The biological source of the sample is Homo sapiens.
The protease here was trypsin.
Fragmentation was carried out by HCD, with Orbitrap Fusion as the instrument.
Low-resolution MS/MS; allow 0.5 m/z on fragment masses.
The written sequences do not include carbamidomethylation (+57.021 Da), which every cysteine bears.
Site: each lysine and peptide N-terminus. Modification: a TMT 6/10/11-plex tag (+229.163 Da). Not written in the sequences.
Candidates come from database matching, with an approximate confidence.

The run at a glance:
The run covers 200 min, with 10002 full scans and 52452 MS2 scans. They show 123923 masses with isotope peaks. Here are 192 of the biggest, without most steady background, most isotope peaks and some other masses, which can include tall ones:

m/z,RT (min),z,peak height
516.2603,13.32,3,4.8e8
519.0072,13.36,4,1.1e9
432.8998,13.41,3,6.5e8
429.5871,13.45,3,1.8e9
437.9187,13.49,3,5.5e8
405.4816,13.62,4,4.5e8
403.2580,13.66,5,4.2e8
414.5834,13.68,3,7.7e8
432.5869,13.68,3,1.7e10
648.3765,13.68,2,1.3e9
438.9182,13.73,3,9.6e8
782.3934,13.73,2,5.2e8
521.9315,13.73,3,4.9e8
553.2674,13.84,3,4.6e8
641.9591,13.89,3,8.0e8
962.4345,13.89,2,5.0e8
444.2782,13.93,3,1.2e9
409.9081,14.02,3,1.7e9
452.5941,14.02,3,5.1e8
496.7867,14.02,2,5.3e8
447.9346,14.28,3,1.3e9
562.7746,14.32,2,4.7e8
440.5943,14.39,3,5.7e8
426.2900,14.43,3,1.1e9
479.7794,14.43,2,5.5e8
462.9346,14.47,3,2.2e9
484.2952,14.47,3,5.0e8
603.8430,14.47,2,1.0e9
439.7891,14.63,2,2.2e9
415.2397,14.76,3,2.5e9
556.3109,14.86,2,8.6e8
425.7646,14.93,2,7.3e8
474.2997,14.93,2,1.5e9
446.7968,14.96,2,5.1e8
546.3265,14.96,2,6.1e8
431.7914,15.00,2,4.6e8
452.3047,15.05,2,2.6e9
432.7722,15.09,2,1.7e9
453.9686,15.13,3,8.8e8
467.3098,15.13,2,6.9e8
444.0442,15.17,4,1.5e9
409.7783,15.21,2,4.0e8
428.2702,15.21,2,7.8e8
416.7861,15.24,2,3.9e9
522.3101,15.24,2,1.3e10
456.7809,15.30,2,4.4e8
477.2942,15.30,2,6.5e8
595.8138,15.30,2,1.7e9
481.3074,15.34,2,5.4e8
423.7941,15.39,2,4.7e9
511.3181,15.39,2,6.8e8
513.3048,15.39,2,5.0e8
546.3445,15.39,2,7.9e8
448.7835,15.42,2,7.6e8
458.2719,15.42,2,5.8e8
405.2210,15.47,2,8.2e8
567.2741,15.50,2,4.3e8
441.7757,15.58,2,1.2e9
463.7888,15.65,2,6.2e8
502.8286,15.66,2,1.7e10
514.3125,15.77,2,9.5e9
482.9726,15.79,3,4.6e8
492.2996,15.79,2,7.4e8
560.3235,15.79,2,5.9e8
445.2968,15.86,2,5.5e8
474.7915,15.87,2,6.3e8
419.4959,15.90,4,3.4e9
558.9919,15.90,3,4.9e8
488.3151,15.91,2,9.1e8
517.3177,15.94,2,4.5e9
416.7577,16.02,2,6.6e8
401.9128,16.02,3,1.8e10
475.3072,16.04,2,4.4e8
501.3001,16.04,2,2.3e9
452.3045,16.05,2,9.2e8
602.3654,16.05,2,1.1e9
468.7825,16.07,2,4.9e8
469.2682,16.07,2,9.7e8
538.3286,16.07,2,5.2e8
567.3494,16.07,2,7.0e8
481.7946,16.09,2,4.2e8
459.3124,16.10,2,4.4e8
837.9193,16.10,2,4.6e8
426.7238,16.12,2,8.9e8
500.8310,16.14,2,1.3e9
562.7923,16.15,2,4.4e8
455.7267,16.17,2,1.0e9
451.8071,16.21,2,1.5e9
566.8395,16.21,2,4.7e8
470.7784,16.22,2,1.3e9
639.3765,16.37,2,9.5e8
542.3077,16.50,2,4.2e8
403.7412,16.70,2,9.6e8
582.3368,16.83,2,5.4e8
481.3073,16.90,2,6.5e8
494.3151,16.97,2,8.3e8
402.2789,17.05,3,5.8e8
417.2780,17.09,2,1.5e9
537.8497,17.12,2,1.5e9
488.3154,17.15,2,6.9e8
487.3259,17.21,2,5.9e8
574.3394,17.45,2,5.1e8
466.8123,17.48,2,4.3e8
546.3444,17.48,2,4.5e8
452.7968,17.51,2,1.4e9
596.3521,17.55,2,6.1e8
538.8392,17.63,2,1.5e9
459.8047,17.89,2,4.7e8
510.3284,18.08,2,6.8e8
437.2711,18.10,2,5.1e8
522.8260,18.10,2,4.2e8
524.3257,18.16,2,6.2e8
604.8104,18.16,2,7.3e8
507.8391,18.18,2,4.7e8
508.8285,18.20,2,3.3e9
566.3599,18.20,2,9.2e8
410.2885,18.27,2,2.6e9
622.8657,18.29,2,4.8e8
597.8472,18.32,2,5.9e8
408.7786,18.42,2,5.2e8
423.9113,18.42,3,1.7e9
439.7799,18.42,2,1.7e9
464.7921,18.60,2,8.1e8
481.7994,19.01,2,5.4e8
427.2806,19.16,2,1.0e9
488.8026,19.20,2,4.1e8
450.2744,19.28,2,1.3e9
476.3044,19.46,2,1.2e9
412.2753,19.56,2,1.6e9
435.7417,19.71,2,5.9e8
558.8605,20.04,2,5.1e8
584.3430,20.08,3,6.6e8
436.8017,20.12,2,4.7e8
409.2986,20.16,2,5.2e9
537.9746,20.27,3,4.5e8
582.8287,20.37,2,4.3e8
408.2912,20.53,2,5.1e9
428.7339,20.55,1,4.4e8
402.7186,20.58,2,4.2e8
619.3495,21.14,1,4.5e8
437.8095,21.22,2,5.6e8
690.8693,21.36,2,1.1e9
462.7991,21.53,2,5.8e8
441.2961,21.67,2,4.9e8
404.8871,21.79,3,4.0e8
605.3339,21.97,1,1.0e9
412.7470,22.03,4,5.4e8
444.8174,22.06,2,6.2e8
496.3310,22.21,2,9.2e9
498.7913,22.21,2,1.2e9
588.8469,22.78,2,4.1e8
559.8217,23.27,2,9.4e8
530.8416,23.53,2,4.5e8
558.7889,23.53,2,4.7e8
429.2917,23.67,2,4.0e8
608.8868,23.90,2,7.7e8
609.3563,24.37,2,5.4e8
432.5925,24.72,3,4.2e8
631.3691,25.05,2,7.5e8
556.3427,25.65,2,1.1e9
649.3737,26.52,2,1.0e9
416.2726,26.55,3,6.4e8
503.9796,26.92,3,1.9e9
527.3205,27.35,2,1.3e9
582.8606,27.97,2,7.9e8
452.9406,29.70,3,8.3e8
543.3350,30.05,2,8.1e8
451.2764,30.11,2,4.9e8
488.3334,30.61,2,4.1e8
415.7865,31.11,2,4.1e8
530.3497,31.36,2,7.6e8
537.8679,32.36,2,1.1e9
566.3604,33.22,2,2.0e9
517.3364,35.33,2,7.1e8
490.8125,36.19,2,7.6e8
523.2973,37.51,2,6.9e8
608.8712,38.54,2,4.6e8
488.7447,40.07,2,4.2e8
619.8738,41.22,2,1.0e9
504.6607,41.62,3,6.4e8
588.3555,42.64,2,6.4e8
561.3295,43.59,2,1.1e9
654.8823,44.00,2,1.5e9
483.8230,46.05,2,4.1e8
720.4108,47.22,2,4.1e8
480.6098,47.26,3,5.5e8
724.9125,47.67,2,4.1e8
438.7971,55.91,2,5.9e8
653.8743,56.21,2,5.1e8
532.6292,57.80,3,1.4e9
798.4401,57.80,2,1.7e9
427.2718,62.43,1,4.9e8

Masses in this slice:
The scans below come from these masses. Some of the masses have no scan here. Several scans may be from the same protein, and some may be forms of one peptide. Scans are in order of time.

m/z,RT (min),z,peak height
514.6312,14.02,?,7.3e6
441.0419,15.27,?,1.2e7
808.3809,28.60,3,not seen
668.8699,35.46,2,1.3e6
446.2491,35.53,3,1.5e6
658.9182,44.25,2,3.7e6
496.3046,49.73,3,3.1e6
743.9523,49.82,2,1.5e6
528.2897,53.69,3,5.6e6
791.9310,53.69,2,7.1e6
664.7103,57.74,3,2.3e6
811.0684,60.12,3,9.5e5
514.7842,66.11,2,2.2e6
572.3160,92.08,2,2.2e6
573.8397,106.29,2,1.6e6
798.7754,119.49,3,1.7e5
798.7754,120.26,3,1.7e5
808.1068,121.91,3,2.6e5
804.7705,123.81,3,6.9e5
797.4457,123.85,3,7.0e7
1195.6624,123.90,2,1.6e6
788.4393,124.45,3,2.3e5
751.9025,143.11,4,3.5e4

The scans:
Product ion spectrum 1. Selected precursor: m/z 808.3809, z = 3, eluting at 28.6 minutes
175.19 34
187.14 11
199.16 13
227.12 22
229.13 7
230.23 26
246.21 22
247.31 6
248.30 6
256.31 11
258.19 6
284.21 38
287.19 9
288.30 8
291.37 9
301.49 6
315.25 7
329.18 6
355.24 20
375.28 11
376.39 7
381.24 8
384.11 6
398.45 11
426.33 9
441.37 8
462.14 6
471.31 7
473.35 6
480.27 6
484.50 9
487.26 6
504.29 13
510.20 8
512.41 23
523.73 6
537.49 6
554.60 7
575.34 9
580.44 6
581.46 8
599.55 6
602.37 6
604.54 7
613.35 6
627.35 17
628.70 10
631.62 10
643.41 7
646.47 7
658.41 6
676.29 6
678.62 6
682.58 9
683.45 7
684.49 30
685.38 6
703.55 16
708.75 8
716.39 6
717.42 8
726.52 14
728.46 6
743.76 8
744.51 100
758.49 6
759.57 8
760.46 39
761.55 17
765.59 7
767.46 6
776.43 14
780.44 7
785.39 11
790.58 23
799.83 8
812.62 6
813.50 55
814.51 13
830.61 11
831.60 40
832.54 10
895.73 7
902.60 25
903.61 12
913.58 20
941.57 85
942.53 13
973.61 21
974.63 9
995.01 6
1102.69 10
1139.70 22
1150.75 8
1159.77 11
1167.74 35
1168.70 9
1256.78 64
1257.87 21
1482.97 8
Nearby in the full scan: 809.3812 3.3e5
Proposed peptide: GPGAS(fo)GEQPEPGEAAAGGAAEEAR, probability 85%
From: Golgi resident protein GCP60 (ACBD3, Q9H3P7)
What each peak is:
175.19  y1
246.21  y2
287.19  b1
375.28  y3
441.37  b3
504.29  y4
512.41  b4
575.34  y5
580.44  y13(2+)
627.35  b5
646.47  y6
684.49  b6
703.55  y7
760.46  y8
813.50  b7
831.60  y9
902.60  y10
903.61  y10 iso1
913.58  a8
941.57  b8
942.53  b8 iso1
973.61  y11
974.63  y11 iso1
1102.69  y12
1139.70  a10
1159.77  y13
1167.74  b10
1168.70  b10 iso1
1256.78  y14
1257.87  y14 iso1

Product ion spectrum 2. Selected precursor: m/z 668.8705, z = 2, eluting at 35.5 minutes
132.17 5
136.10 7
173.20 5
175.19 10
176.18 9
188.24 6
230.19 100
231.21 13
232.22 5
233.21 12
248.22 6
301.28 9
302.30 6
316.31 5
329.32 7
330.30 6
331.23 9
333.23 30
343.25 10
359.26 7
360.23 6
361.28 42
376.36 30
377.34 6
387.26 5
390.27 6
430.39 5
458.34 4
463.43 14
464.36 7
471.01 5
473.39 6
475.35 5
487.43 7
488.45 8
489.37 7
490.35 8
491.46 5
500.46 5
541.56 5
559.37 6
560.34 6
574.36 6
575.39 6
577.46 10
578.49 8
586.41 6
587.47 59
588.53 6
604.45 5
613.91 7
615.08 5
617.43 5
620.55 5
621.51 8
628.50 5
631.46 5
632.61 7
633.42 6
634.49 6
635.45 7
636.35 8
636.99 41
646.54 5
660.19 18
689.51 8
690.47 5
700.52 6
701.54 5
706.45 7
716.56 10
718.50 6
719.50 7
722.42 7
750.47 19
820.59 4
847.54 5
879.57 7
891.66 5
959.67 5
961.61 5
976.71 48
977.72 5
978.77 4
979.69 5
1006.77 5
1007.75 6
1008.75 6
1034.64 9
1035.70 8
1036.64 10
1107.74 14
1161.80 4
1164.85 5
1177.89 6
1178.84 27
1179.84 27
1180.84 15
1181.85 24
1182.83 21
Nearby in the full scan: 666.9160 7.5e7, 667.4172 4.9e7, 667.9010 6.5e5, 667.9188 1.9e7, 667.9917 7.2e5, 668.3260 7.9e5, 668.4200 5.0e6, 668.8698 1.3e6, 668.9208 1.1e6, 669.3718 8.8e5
Proposed peptide: MPYEPNK, probability 90% / MPEM(ox)NIK, probability 5%
More than one peptide fits the precursor and some of the fragments.
From: AT-rich interactive domain-containing protein 1B (ARID1B, Q8NFD5)
What each peak is, assuming the first:
136.10  imm. Y
333.23  a1
361.28  b1
376.36  y1
377.34  y1 iso1
430.39  a2
458.34  b2
473.39  y2-17
490.35  y2
587.47  y3
588.53  y3 iso1
621.51  b3
660.19  precursor-18(2+)
716.56  y4
722.42  a4
750.47  b4
847.54  b5
879.57  y5
959.67  y6-17
961.61  b6
976.71  y6
977.72  y6 iso1

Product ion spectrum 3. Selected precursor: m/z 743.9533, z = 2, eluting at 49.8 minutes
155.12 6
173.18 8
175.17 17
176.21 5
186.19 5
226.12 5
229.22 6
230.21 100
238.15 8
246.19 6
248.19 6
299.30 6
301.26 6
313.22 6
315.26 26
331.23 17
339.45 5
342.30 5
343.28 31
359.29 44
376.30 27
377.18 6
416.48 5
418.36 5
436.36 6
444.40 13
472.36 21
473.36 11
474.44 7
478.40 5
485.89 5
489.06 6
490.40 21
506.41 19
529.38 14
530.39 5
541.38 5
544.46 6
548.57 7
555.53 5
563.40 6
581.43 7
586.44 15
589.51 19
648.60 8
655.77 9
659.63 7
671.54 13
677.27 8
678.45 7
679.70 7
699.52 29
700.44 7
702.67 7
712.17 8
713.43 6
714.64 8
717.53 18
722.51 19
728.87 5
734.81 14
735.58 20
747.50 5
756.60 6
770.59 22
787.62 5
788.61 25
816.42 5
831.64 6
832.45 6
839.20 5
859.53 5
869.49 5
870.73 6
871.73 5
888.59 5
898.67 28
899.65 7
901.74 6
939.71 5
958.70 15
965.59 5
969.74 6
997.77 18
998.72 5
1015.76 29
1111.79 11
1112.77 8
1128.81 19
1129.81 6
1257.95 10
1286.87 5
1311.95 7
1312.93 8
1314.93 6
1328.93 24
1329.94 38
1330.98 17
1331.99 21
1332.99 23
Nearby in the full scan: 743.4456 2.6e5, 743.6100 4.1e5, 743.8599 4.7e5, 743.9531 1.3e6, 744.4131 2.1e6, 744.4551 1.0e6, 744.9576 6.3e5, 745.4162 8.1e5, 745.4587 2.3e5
Proposed peptide: EIGGLAQVNK, probability 99%
From: AT-rich interactive domain-containing protein 1B (ARID1B, Q8NFD5)
What each peak is:
331.23  a1
359.29  b1
376.30  y1
377.18  y1 iso1
444.40  a2
472.36  b2
490.40  y2
529.38  b3
530.39  b3 iso1
586.44  b4
589.51  y3
671.54  a5
699.52  b5 or y4-18
717.53  y4
770.59  b6
788.61  y5
898.67  b7
899.65  b7 iso1
901.74  y6
958.70  y7
969.74  a8
997.77  b8
1015.76  y8
1111.79  b9
1112.77  b9 iso1
1128.81  y9
1129.81  y9 iso1

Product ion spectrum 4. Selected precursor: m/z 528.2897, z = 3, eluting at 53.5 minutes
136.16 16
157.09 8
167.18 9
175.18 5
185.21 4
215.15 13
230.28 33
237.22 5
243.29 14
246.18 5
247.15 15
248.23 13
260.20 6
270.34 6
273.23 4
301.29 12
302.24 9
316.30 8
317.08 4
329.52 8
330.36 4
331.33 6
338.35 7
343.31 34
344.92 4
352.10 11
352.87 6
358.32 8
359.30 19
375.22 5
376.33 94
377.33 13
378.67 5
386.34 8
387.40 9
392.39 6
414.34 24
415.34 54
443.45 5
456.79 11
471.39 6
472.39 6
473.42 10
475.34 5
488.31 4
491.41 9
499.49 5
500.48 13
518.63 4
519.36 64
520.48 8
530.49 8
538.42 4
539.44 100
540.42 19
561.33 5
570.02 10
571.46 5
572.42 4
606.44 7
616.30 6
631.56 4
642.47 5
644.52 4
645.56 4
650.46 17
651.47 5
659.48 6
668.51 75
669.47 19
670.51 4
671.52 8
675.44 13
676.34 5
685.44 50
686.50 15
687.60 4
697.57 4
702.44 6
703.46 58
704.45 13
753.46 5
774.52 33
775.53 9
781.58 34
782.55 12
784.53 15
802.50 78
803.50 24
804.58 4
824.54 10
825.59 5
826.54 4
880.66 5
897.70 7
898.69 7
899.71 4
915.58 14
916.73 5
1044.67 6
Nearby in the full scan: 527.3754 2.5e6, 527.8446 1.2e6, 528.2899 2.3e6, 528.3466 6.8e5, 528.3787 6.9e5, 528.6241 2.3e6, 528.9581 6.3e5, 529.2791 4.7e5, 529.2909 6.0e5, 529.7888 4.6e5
Proposed peptide: ECPSVLEYK, probability 99%
From: Phosphoserine aminotransferase (PSAT1, Q9Y617)
What each peak is:
136.16  imm. Y
331.33  a1
343.31  b4-18(2+)
358.32  y1-18
359.30  b1
376.33  y1
377.33  y1 iso1
491.41  a2
519.36  b2
520.48  b2 iso1
539.44  y2
540.42  y2 iso1
616.30  b3
650.46  y3-18
668.51  y3
669.47  y3 iso1
685.44  b4-18
686.50  b4-18 iso1
703.46  b4
704.45  b4 iso1
781.58  y4
782.55  y4 iso1
802.50  b5
803.50  b5 iso1
880.66  y5
915.58  b6
916.73  b6 iso1
1044.67  b7

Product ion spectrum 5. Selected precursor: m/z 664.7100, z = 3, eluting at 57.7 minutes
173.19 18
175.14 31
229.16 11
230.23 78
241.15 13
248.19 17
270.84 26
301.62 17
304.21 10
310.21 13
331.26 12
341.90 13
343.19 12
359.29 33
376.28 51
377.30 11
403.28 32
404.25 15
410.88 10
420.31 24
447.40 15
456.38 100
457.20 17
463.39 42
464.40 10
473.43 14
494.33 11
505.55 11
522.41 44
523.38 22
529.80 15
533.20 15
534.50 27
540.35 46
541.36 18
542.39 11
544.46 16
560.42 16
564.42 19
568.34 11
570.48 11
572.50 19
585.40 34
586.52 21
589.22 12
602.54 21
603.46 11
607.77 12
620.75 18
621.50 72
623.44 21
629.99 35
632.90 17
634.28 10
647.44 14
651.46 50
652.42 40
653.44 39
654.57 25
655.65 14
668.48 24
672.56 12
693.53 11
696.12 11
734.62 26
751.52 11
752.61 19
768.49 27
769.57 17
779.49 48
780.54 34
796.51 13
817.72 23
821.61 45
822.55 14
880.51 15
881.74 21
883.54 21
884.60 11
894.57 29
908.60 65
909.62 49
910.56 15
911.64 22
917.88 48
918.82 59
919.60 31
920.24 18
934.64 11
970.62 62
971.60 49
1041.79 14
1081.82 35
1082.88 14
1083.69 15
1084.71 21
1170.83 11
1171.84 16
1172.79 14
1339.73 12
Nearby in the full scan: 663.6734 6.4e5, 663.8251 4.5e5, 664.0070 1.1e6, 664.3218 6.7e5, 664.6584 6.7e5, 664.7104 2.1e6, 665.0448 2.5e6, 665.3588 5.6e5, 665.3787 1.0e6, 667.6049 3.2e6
Proposed peptide: ESRPPDFISISASK, probability 99%
From: HMG box transcription factor BBX (BBX, Q8WY36)
What each peak is:
331.26  a1
359.29  b1
376.28  y1
377.30  y1 iso1
456.38  b6(2+)
463.39  y2
464.40  y2 iso1
529.80  b7(2+)
534.50  y3
585.40  b3-17
602.54  b3
621.50  y4
629.99  b9(2+)
647.44  y10(2+)
696.12  y11(2+)
734.62  y5
768.49  a5
779.49  b5-17
796.51  b5
817.72  y13(2+)
821.61  y6
822.55  y6 iso1
883.54  a6
894.57  b6-17
911.64  b6
934.64  y7
1081.82  y8
1082.88  y8 iso1

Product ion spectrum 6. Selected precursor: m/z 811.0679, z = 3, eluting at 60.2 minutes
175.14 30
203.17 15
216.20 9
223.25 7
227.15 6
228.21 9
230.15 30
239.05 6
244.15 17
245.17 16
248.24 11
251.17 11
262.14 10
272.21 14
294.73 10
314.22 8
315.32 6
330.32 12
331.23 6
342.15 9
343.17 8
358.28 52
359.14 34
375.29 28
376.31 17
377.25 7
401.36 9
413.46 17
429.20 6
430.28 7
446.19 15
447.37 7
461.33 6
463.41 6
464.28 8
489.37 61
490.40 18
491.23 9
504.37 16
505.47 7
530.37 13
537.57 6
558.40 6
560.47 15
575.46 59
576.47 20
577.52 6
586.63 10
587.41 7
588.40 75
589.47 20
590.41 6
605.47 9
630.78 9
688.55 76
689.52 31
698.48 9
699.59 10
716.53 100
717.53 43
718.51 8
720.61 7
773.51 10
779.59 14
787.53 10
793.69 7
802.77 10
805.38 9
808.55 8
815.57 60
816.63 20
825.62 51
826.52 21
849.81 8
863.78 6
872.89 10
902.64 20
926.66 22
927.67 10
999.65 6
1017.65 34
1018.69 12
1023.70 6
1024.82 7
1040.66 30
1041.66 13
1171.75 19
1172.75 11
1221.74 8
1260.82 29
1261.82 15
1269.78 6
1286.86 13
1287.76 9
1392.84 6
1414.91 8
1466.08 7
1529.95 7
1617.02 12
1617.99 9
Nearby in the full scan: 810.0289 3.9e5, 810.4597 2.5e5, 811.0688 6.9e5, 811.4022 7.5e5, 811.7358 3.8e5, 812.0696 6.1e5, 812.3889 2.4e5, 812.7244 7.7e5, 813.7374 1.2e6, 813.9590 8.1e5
Proposed peptide: QMVQVSDQDMNTHLAEISR, probability 99%
From: Plexin-B2 (PLXNB2, O15031)
What each peak is:
175.14  y1
262.14  y2
330.32  a1
358.28  b1
375.29  y3
413.46  y7(2+)
461.33  a2
489.37  b2
490.40  b2 iso1
504.37  y4
505.47  y4 iso1
558.40  y5-17
560.47  a3
575.46  y5
576.47  y5 iso1
586.63  y10(2+)
588.40  b3
589.47  b3 iso1
688.55  y6
689.52  y6 iso1
698.48  b4-18
716.53  b4
717.53  b4 iso1
805.38  precursor-18(3+)
808.55  y7-17
815.57  b5
816.63  b5 iso1
825.62  y7
826.52  y7 iso1
872.89  b13(2+)
902.64  b6
926.66  y8
927.67  y8 iso1
999.65  b7-18
1017.65  b7
1018.69  b7 iso1
1023.70  y9-17
1040.66  y9
1041.66  y9 iso1
1171.75  y10
1172.75  y10 iso1
1260.82  b9
1261.82  b9 iso1
1269.78  y11-17
1286.86  y11
1287.76  y11 iso1
1414.91  y12
1529.95  y13

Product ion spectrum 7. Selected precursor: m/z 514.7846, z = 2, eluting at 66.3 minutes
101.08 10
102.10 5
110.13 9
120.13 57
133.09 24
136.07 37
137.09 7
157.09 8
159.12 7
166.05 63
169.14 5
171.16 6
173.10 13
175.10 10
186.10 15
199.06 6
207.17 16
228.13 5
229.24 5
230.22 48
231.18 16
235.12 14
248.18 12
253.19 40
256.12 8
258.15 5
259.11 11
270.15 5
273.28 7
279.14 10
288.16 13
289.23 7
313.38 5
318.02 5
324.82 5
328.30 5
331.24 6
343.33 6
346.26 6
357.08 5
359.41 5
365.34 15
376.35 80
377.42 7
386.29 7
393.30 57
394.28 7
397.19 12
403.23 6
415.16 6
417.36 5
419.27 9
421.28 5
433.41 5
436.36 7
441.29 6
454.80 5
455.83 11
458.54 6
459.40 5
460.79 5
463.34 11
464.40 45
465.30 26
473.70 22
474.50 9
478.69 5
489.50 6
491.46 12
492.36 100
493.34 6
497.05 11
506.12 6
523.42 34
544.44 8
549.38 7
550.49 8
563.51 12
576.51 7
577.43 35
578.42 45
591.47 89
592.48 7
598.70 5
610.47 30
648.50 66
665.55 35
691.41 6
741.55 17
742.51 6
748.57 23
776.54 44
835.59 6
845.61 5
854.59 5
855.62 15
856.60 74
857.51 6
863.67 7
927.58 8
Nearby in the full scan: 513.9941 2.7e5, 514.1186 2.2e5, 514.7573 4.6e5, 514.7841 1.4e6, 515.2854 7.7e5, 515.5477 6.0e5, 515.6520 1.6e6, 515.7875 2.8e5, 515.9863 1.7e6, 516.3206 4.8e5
Proposed peptide: YVVGQSF, probability 98%
From: ATP-dependent clpX-like chaperone, mitochondrial (CLPX, O76031)
What each peak is:
120.13  imm. F
136.07  imm. Y
166.05  y1
235.12  y2-18
253.19  y2
365.34  a1
393.30  b1
394.28  b1 iso1
421.28  y4-17
464.40  a2
492.36  b2
493.34  b2 iso1
563.51  a3
591.47  b3
592.48  b3 iso1
648.50  b4
776.54  b5
835.59  a6
845.61  b6-18
863.67  b6

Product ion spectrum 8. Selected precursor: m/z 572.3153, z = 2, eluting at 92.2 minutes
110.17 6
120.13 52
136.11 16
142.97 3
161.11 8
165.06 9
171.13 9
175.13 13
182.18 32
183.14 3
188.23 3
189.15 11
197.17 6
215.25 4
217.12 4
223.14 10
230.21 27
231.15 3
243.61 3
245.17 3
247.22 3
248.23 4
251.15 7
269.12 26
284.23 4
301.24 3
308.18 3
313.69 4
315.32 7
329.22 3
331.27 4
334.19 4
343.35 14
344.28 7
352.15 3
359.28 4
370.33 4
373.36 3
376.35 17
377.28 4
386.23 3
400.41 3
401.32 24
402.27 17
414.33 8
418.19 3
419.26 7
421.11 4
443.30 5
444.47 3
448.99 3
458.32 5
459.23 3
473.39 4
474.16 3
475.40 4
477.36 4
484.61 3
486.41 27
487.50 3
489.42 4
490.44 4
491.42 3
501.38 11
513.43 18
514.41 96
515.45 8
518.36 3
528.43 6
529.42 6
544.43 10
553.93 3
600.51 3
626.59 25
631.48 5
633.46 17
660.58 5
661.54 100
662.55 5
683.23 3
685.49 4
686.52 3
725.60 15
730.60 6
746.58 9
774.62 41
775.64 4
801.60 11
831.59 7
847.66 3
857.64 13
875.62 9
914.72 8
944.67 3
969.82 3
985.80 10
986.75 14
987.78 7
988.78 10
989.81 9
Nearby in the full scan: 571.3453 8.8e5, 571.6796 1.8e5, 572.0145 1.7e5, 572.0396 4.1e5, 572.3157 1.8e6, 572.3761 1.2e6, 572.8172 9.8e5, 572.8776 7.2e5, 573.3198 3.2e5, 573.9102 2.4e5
Proposed peptide: GNIFLTSY, probability 99%
From: Plexin-B2 (PLXNB2, O15031)
What each peak is:
120.13  imm. F
136.11  imm. Y
182.18  y1
251.15  y2-18
269.12  y2
370.33  y3
373.36  a2
401.32  b2
486.41  a3
514.41  b3
515.45  b3 iso1
633.46  a4
661.54  b4
662.55  b4 iso1
746.58  a5
774.62  b5
775.64  b5 iso1
857.64  y7 or b6-18
875.62  b6
944.67  b7-18

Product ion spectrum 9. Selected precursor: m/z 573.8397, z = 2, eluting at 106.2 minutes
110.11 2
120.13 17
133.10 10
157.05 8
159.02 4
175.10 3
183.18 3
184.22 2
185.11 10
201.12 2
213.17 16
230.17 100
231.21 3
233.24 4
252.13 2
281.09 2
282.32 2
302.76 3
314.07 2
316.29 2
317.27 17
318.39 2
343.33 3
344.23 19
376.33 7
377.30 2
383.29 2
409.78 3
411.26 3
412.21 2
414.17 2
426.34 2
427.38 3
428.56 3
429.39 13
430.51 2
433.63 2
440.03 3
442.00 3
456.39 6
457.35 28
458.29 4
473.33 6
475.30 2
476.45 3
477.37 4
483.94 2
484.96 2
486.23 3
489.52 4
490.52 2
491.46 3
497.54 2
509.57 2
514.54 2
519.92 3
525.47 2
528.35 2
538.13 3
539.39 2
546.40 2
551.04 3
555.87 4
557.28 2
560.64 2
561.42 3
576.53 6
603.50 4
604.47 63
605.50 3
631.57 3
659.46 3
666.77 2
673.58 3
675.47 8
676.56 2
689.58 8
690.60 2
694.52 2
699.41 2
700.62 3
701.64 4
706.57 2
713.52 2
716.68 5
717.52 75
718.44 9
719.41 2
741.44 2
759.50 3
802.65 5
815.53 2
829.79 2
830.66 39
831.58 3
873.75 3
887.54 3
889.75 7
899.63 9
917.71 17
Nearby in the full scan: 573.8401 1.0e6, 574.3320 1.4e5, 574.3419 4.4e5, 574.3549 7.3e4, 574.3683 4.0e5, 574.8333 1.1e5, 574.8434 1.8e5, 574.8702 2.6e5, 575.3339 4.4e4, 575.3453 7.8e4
Proposed peptide: NIFLLSPN, probability 99%
From: Peroxisomal ATPase PEX1 (PEX1, O43933)
What each peak is:
120.13  imm. F
133.10  y1
213.17  y2-17
230.17  y2
316.29  a1
317.27  y3
344.23  b1
429.39  a2
457.35  b2
458.29  b2 iso1
525.47  y5-18
576.53  a3
604.47  b3
605.50  b3 iso1
689.58  a4
717.52  b4
718.44  b4 iso1
830.66  b5
831.58  b5 iso1
899.63  b6-18
917.71  b6

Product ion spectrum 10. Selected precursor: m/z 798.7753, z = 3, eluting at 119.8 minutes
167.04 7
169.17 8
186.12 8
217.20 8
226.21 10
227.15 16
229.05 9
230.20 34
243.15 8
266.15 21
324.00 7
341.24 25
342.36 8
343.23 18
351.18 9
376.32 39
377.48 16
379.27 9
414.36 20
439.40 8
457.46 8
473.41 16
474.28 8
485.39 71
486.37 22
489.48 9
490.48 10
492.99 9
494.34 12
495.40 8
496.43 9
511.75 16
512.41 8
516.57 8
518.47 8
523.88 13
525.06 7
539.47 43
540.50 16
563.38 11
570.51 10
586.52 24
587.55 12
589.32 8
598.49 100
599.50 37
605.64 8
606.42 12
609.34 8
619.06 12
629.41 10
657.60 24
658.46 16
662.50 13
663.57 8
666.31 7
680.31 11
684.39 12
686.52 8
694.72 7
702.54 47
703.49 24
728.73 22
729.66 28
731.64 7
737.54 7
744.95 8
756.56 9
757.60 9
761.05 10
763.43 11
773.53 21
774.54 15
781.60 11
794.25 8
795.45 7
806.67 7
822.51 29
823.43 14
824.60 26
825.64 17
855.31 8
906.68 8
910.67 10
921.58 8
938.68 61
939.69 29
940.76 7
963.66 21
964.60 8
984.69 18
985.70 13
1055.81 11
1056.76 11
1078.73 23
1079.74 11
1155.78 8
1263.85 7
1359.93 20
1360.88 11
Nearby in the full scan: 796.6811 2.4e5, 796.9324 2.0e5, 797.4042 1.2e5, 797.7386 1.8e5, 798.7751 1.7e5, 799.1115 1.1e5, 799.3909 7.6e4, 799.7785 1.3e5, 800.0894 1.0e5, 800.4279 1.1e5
Proposed peptide: LAALPENPPAIDW(kyn)AYYK, probability 90%
From: ATP synthase peripheral stalk subunit d, mitochondrial (ATP5PD, O75947)
What each peak is:
376.32  y1
414.36  b2
457.46  a3
485.39  b3
486.37  b3 iso1
518.47  b8(2+)
539.47  y2
540.50  y2 iso1
570.51  a4
598.49  b4
599.50  b4 iso1
702.54  y3
703.49  y3 iso1
756.56  y4-17
773.53  y4
806.67  b6-18
824.60  b6
825.64  b6 iso1
910.67  a7
921.58  b7-17
938.68  b7
939.69  b7 iso1
963.66  y5
964.60  y5 iso1
1078.73  y6
1079.74  y6 iso1
1359.93  y9
1360.88  y9 iso1

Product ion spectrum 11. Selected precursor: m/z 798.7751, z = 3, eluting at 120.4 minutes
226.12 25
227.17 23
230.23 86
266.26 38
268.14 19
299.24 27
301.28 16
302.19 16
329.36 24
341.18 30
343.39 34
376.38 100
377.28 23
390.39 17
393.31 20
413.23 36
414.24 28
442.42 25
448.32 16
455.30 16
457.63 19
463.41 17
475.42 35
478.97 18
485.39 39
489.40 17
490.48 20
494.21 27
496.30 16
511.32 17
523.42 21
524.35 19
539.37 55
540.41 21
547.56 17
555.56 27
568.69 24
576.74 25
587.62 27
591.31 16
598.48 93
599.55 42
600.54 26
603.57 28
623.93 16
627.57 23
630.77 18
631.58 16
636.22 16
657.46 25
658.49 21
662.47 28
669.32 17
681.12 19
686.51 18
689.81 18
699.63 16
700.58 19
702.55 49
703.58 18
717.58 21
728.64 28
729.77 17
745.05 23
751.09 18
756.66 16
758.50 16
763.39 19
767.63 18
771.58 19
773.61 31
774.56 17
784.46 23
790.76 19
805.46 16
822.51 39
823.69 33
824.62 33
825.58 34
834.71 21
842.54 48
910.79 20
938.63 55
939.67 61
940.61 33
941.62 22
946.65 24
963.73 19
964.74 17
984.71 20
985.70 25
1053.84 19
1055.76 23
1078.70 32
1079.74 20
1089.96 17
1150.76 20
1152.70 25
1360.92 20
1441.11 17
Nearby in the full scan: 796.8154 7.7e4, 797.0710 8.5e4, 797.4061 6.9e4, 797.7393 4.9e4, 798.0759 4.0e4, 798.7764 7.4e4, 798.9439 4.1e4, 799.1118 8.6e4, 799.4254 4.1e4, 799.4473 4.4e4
The same precursor as scan 10. The peaks in common include that scan's b6, b7, y1, y2, y3, y4, y5 and y6.
Proposed peptide: LAALPENPPAIDW(kyn)AYYK, probability 90%
From: ATP synthase peripheral stalk subunit d, mitochondrial (ATP5PD, O75947)
What each peak is:
343.39  b1
376.38  y1
377.28  y1 iso1
485.39  b3
539.37  y2
540.41  y2 iso1
598.48  b4
599.55  b4 iso1
702.55  y3
703.58  y3 iso1
773.61  y4
774.56  y4 iso1
824.62  b6
938.63  b7
963.73  y5
1078.70  y6
1079.74  y6 iso1

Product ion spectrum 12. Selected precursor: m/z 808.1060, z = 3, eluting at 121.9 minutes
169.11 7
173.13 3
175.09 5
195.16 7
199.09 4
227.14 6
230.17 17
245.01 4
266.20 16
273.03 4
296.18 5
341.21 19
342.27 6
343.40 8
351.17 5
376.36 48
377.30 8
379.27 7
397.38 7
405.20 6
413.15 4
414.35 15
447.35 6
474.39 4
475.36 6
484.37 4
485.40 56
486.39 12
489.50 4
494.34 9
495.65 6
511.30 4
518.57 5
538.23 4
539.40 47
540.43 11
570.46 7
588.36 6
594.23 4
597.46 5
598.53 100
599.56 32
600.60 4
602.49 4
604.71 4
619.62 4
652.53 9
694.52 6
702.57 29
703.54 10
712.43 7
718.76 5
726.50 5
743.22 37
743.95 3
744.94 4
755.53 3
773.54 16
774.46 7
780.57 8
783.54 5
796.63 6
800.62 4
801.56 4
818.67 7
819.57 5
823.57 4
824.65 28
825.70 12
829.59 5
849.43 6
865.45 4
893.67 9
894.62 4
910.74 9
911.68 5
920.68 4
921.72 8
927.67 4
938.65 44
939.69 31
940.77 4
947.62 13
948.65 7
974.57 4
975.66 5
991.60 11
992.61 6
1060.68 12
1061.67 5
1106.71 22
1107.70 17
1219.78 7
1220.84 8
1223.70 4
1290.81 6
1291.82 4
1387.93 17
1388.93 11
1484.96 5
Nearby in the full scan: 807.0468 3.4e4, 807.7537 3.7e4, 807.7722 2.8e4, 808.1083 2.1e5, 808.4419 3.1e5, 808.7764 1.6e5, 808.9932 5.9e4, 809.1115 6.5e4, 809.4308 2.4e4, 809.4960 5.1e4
Relative to scan 10, the neutral mass is about 27.99 Da heavier. The peaks in common include scan 10's b3, b4, b6, b7, y1, y2, y3 and y4. Moved by the same mass: that scan's y5 to 991.60, y6 to 1106.71, y9 to 1387.93.
Proposed peptide: LAALPENPPAIDW(diox)AYYK, probability 90%
From: ATP synthase peripheral stalk subunit d, mitochondrial (ATP5PD, O75947)
What each peak is:
343.40  b1
376.36  y1
377.30  y1 iso1
414.35  b2
485.40  b3
486.39  b3 iso1
539.40  y2
540.43  y2 iso1
598.53  b4
599.56  b4 iso1
602.49  b10(2+)
694.52  y9(2+)
702.57  y3
703.54  y3 iso1
743.22  y10(2+)
755.53  y4-18
773.54  y4
774.46  y4 iso1
796.63  a6
824.65  b6
910.74  a7
920.68  b7-18
938.65  b7
939.69  b7 iso1
974.57  y5-17
991.60  y5
992.61  y5 iso1
1106.71  y6
1107.70  y6 iso1
1219.78  y7
1290.81  y8
1291.82  y8 iso1
1387.93  y9
1388.93  y9 iso1
1484.96  y10

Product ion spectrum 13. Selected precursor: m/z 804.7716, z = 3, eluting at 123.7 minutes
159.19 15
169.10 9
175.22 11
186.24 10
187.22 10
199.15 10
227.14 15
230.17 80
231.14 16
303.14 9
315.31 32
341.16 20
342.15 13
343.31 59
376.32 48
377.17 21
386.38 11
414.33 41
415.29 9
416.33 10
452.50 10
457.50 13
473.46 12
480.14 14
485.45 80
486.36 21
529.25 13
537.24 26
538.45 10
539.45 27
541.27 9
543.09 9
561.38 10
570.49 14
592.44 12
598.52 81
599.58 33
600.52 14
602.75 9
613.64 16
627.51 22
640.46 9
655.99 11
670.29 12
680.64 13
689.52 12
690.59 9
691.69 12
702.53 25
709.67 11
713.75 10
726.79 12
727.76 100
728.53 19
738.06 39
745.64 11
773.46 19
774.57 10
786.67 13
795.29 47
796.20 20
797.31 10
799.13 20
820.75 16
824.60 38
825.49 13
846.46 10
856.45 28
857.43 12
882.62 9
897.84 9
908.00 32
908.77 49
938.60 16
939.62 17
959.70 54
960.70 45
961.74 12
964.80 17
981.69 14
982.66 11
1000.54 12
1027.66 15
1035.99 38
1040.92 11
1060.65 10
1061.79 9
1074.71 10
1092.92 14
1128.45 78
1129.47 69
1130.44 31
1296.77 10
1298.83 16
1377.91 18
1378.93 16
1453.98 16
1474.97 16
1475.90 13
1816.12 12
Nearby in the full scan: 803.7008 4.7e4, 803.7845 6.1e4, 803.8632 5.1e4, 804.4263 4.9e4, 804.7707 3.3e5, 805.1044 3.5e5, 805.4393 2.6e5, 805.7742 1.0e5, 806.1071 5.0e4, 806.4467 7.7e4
Relative to scan 12, this peptide measures about 10.00 Da lighter. Recurring here: that scan's b4, b6, b7, b10(2+), y1, y2, y3 and y4. Moved by the same mass, divided by the ion's charge: that scan's y9 to 1377.91, y9(2+) to 689.52, y10 to 1474.97, y10(2+) to 738.06.
Proposed peptide: LAALPENPPAIDWAYYK and a sodium ion in place of a proton (+21.982 Da), position not fixed by the fragments, probability 90%
From: ATP synthase peripheral stalk subunit d, mitochondrial (ATP5PD, O75947)
What each peak is:
159.19  imm. W
315.31  a1
343.31  b1
376.32  y1
386.38  a2
414.33  b2
415.29  b2 iso1
457.50  a3
485.45  b3
486.36  b3 iso1
539.45  y2
570.49  a4
598.52  b4
599.58  b4 iso1
602.75  b10(2+)
680.64  y9-18(2+)
689.52  y9(2+)
702.53  y3
727.76  b12(2+)
738.06  y10(2+)
773.46  y4
774.57  y4 iso1
795.29  y11(2+)
799.13  precursor-18(3+)
820.75  b13(2+)
824.60  b6
825.49  b6 iso1
908.00  y13(2+)
938.60  b7
959.70  y5
964.80  y14(2+)
1035.99  y16(2+)
1298.83  b11-18
1377.91  y9
1378.93  y9 iso1
1453.98  b12
1474.97  y10
1475.90  y10 iso1

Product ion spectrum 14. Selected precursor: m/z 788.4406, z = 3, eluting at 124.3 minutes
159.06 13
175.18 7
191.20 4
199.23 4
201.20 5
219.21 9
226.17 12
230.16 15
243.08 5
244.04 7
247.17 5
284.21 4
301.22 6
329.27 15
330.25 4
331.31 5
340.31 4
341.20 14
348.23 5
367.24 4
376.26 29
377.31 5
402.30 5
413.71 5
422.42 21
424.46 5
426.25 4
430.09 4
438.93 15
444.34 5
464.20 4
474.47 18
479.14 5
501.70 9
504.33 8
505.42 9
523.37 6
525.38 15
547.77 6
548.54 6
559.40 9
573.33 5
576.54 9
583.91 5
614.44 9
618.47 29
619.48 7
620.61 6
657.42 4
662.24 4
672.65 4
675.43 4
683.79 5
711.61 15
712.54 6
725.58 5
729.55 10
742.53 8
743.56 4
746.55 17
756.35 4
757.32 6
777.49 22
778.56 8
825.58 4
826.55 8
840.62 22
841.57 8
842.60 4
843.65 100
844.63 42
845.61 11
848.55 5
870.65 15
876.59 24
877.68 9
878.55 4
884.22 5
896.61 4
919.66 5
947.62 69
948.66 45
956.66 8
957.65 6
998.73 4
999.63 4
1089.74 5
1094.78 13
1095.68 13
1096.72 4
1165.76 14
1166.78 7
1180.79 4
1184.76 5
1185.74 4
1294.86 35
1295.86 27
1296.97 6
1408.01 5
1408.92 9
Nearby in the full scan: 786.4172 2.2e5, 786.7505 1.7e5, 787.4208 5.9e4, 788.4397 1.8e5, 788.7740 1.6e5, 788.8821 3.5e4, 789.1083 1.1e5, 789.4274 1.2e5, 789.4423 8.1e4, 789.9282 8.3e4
Proposed peptide: TIDW(diox)VAFAEIIPQNQK, probability 90%
From: ATP synthase peripheral stalk subunit d, mitochondrial (ATP5PD, O75947)
What each peak is:
331.31  b1
376.26  y1
377.31  y1 iso1
422.42  y5(2+)
438.93  b5(2+)
444.34  b2
474.47  b6(2+)
504.33  y2
559.40  b3
618.47  y3
619.48  y3 iso1
729.55  y4-17
746.55  y4
777.49  b4
778.56  b4 iso1
825.58  y5-18
826.55  y5-17
843.65  y5
844.63  y5 iso1
848.55  a5
876.59  b5
877.68  b5 iso1
919.66  a6
947.62  b6
948.66  b6 iso1
956.66  y6
957.65  y6 iso1
1094.78  b7
1165.76  b8
1166.78  b8 iso1
1180.79  y8-18
1294.86  b9
1295.86  b9 iso1

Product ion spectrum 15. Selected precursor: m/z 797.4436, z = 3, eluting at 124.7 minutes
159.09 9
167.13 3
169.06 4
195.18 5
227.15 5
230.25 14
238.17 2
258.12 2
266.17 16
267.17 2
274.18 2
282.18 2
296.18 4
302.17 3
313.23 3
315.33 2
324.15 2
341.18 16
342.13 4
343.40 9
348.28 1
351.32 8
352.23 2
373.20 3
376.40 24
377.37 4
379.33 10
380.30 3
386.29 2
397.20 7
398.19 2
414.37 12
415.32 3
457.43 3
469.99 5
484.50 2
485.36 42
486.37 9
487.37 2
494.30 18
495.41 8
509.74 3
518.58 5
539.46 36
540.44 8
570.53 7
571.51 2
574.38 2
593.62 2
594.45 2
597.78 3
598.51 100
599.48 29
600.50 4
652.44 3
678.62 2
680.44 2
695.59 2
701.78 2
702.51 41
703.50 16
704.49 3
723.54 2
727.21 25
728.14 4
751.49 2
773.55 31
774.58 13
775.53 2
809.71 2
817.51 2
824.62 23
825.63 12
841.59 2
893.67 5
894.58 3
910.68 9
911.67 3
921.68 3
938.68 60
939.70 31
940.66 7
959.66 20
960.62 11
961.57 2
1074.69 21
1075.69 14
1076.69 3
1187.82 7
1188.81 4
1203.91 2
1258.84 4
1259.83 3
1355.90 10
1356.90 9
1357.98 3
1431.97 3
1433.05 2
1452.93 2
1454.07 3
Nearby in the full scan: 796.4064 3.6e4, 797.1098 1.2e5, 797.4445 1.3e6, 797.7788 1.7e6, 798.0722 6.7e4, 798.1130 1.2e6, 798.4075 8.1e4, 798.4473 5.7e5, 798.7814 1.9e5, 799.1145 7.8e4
Compared with scan 11, the neutral mass is about 3.99 Da lighter. The peaks in common include that scan's b3, b4, b6, b7, y1, y2, y3 and y4. Shifted by that mass: that scan's y5 to 959.66, y6 to 1074.69.
Proposed peptide: LAALPENPPAIDWAYYK, probability 99%
From: ATP synthase peripheral stalk subunit d, mitochondrial (ATP5PD, O75947)
What each peak is:
159.09  imm. W
315.33  a1
343.40  b1
376.40  y1
377.37  y1 iso1
414.37  b2
415.32  b2 iso1
457.43  a3
485.36  b3
486.37  b3 iso1
518.58  b8(2+)
539.46  y2
540.44  y2 iso1
570.53  a4
598.51  b4
599.48  b4 iso1
695.59  b5
702.51  y3
703.50  y3 iso1
727.21  y10(2+)
773.55  y4
774.58  y4 iso1
809.71  b13(2+)
824.62  b6
825.63  b6 iso1
910.68  a7
921.68  b7-17
938.68  b7
939.70  b7 iso1
959.66  y5
960.62  y5 iso1
1074.69  y6
1075.69  y6 iso1
1187.82  y7
1188.81  y7 iso1
1258.84  y8
1259.83  y8 iso1
1355.90  y9
1356.90  y9 iso1
1431.97  b12
1433.05  b12 iso1
1452.93  y10

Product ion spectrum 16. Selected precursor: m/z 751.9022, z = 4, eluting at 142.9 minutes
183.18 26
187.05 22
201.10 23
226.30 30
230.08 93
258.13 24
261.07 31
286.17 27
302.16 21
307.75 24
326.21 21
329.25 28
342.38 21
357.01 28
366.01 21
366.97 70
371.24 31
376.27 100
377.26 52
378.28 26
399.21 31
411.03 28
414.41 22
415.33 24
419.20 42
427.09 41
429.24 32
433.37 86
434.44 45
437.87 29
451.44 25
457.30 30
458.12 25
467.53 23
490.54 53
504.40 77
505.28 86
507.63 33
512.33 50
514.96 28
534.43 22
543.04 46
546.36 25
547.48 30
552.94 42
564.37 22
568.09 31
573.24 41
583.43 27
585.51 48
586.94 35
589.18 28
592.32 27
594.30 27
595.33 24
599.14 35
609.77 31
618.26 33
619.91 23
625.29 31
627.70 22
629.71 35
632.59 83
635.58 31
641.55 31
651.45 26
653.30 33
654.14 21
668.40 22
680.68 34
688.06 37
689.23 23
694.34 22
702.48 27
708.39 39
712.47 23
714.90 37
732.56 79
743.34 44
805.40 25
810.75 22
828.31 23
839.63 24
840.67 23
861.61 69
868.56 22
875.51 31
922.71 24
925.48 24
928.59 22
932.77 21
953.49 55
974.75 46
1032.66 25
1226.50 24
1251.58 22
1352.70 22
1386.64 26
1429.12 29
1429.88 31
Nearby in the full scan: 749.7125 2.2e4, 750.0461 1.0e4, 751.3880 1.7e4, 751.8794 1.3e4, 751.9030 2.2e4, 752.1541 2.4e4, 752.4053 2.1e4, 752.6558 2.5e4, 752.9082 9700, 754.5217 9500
Proposed peptide: VQQM(ox)IGQIDGLISQLEMDQQAGK, probability 98%
From: Mitochondrial proton/calcium exchanger protein (LETM1, O95202)
What each peak is:
329.25  b1
376.27  y1
415.33  y2-18
433.37  y2
457.30  b2
504.40  y3
585.51  b3
632.59  y4
714.90  b11(2+)
732.56  b4 or y11(2+)
875.51  y6
1251.58  b20(2+)

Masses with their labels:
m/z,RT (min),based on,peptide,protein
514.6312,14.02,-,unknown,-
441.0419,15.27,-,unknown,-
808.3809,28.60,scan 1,GPGAS(fo)GEQPEPGEAAAGGAAEEAR,ACBD3
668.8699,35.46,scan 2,MPYEPNK,ARID1B
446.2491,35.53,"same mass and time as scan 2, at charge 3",MPYEPNK,ARID1B
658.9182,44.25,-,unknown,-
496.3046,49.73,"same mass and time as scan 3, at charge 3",EIGGLAQVNK,ARID1B
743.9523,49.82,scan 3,EIGGLAQVNK,ARID1B
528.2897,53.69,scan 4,ECPSVLEYK,PSAT1
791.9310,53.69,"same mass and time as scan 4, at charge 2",ECPSVLEYK,PSAT1
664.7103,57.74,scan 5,ESRPPDFISISASK,BBX
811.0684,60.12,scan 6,QMVQVSDQDMNTHLAEISR,PLXNB2
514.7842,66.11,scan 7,YVVGQSF,CLPX
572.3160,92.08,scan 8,GNIFLTSY,PLXNB2
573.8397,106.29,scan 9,NIFLLSPN,PEX1
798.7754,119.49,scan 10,LAALPENPPAIDW(kyn)AYYK,ATP5PD
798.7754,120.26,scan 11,LAALPENPPAIDW(kyn)AYYK,ATP5PD
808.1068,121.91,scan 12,LAALPENPPAIDW(diox)AYYK,ATP5PD
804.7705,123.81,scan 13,"LAALPENPPAIDWAYYK and a sodium ion in place of a proton (+21.982 Da), position not fixed by the fragments",ATP5PD
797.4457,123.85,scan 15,LAALPENPPAIDWAYYK,ATP5PD
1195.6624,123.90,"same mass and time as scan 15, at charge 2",LAALPENPPAIDWAYYK,ATP5PD
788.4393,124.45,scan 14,TIDW(diox)VAFAEIIPQNQK,ATP5PD
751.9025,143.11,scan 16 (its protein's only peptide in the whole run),VQQM(ox)IGQIDGLISQLEMDQQAGK,LETM1 (rests on one peptide)

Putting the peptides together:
- Scans 2 and 3: 2 peptides of AT-rich interactive domain-containing protein 1B (ARID1B, Q8NFD5). These scans cover residues 1179-1188 and 1343-1349 of its 2319 residues.
- Scans 6 and 8: 2 peptides of Plexin-B2 (PLXNB2, O15031). These scans cover residues 601-608 and 1761-1779 of its 1838 residues.
- Scans 10, 11, 12, 13, 14 and 15: 2 peptides of ATP synthase peripheral stalk subunit d, mitochondrial (ATP5PD, O75947). These scans cover residues 10-25 and 42-58 of its 161 residues.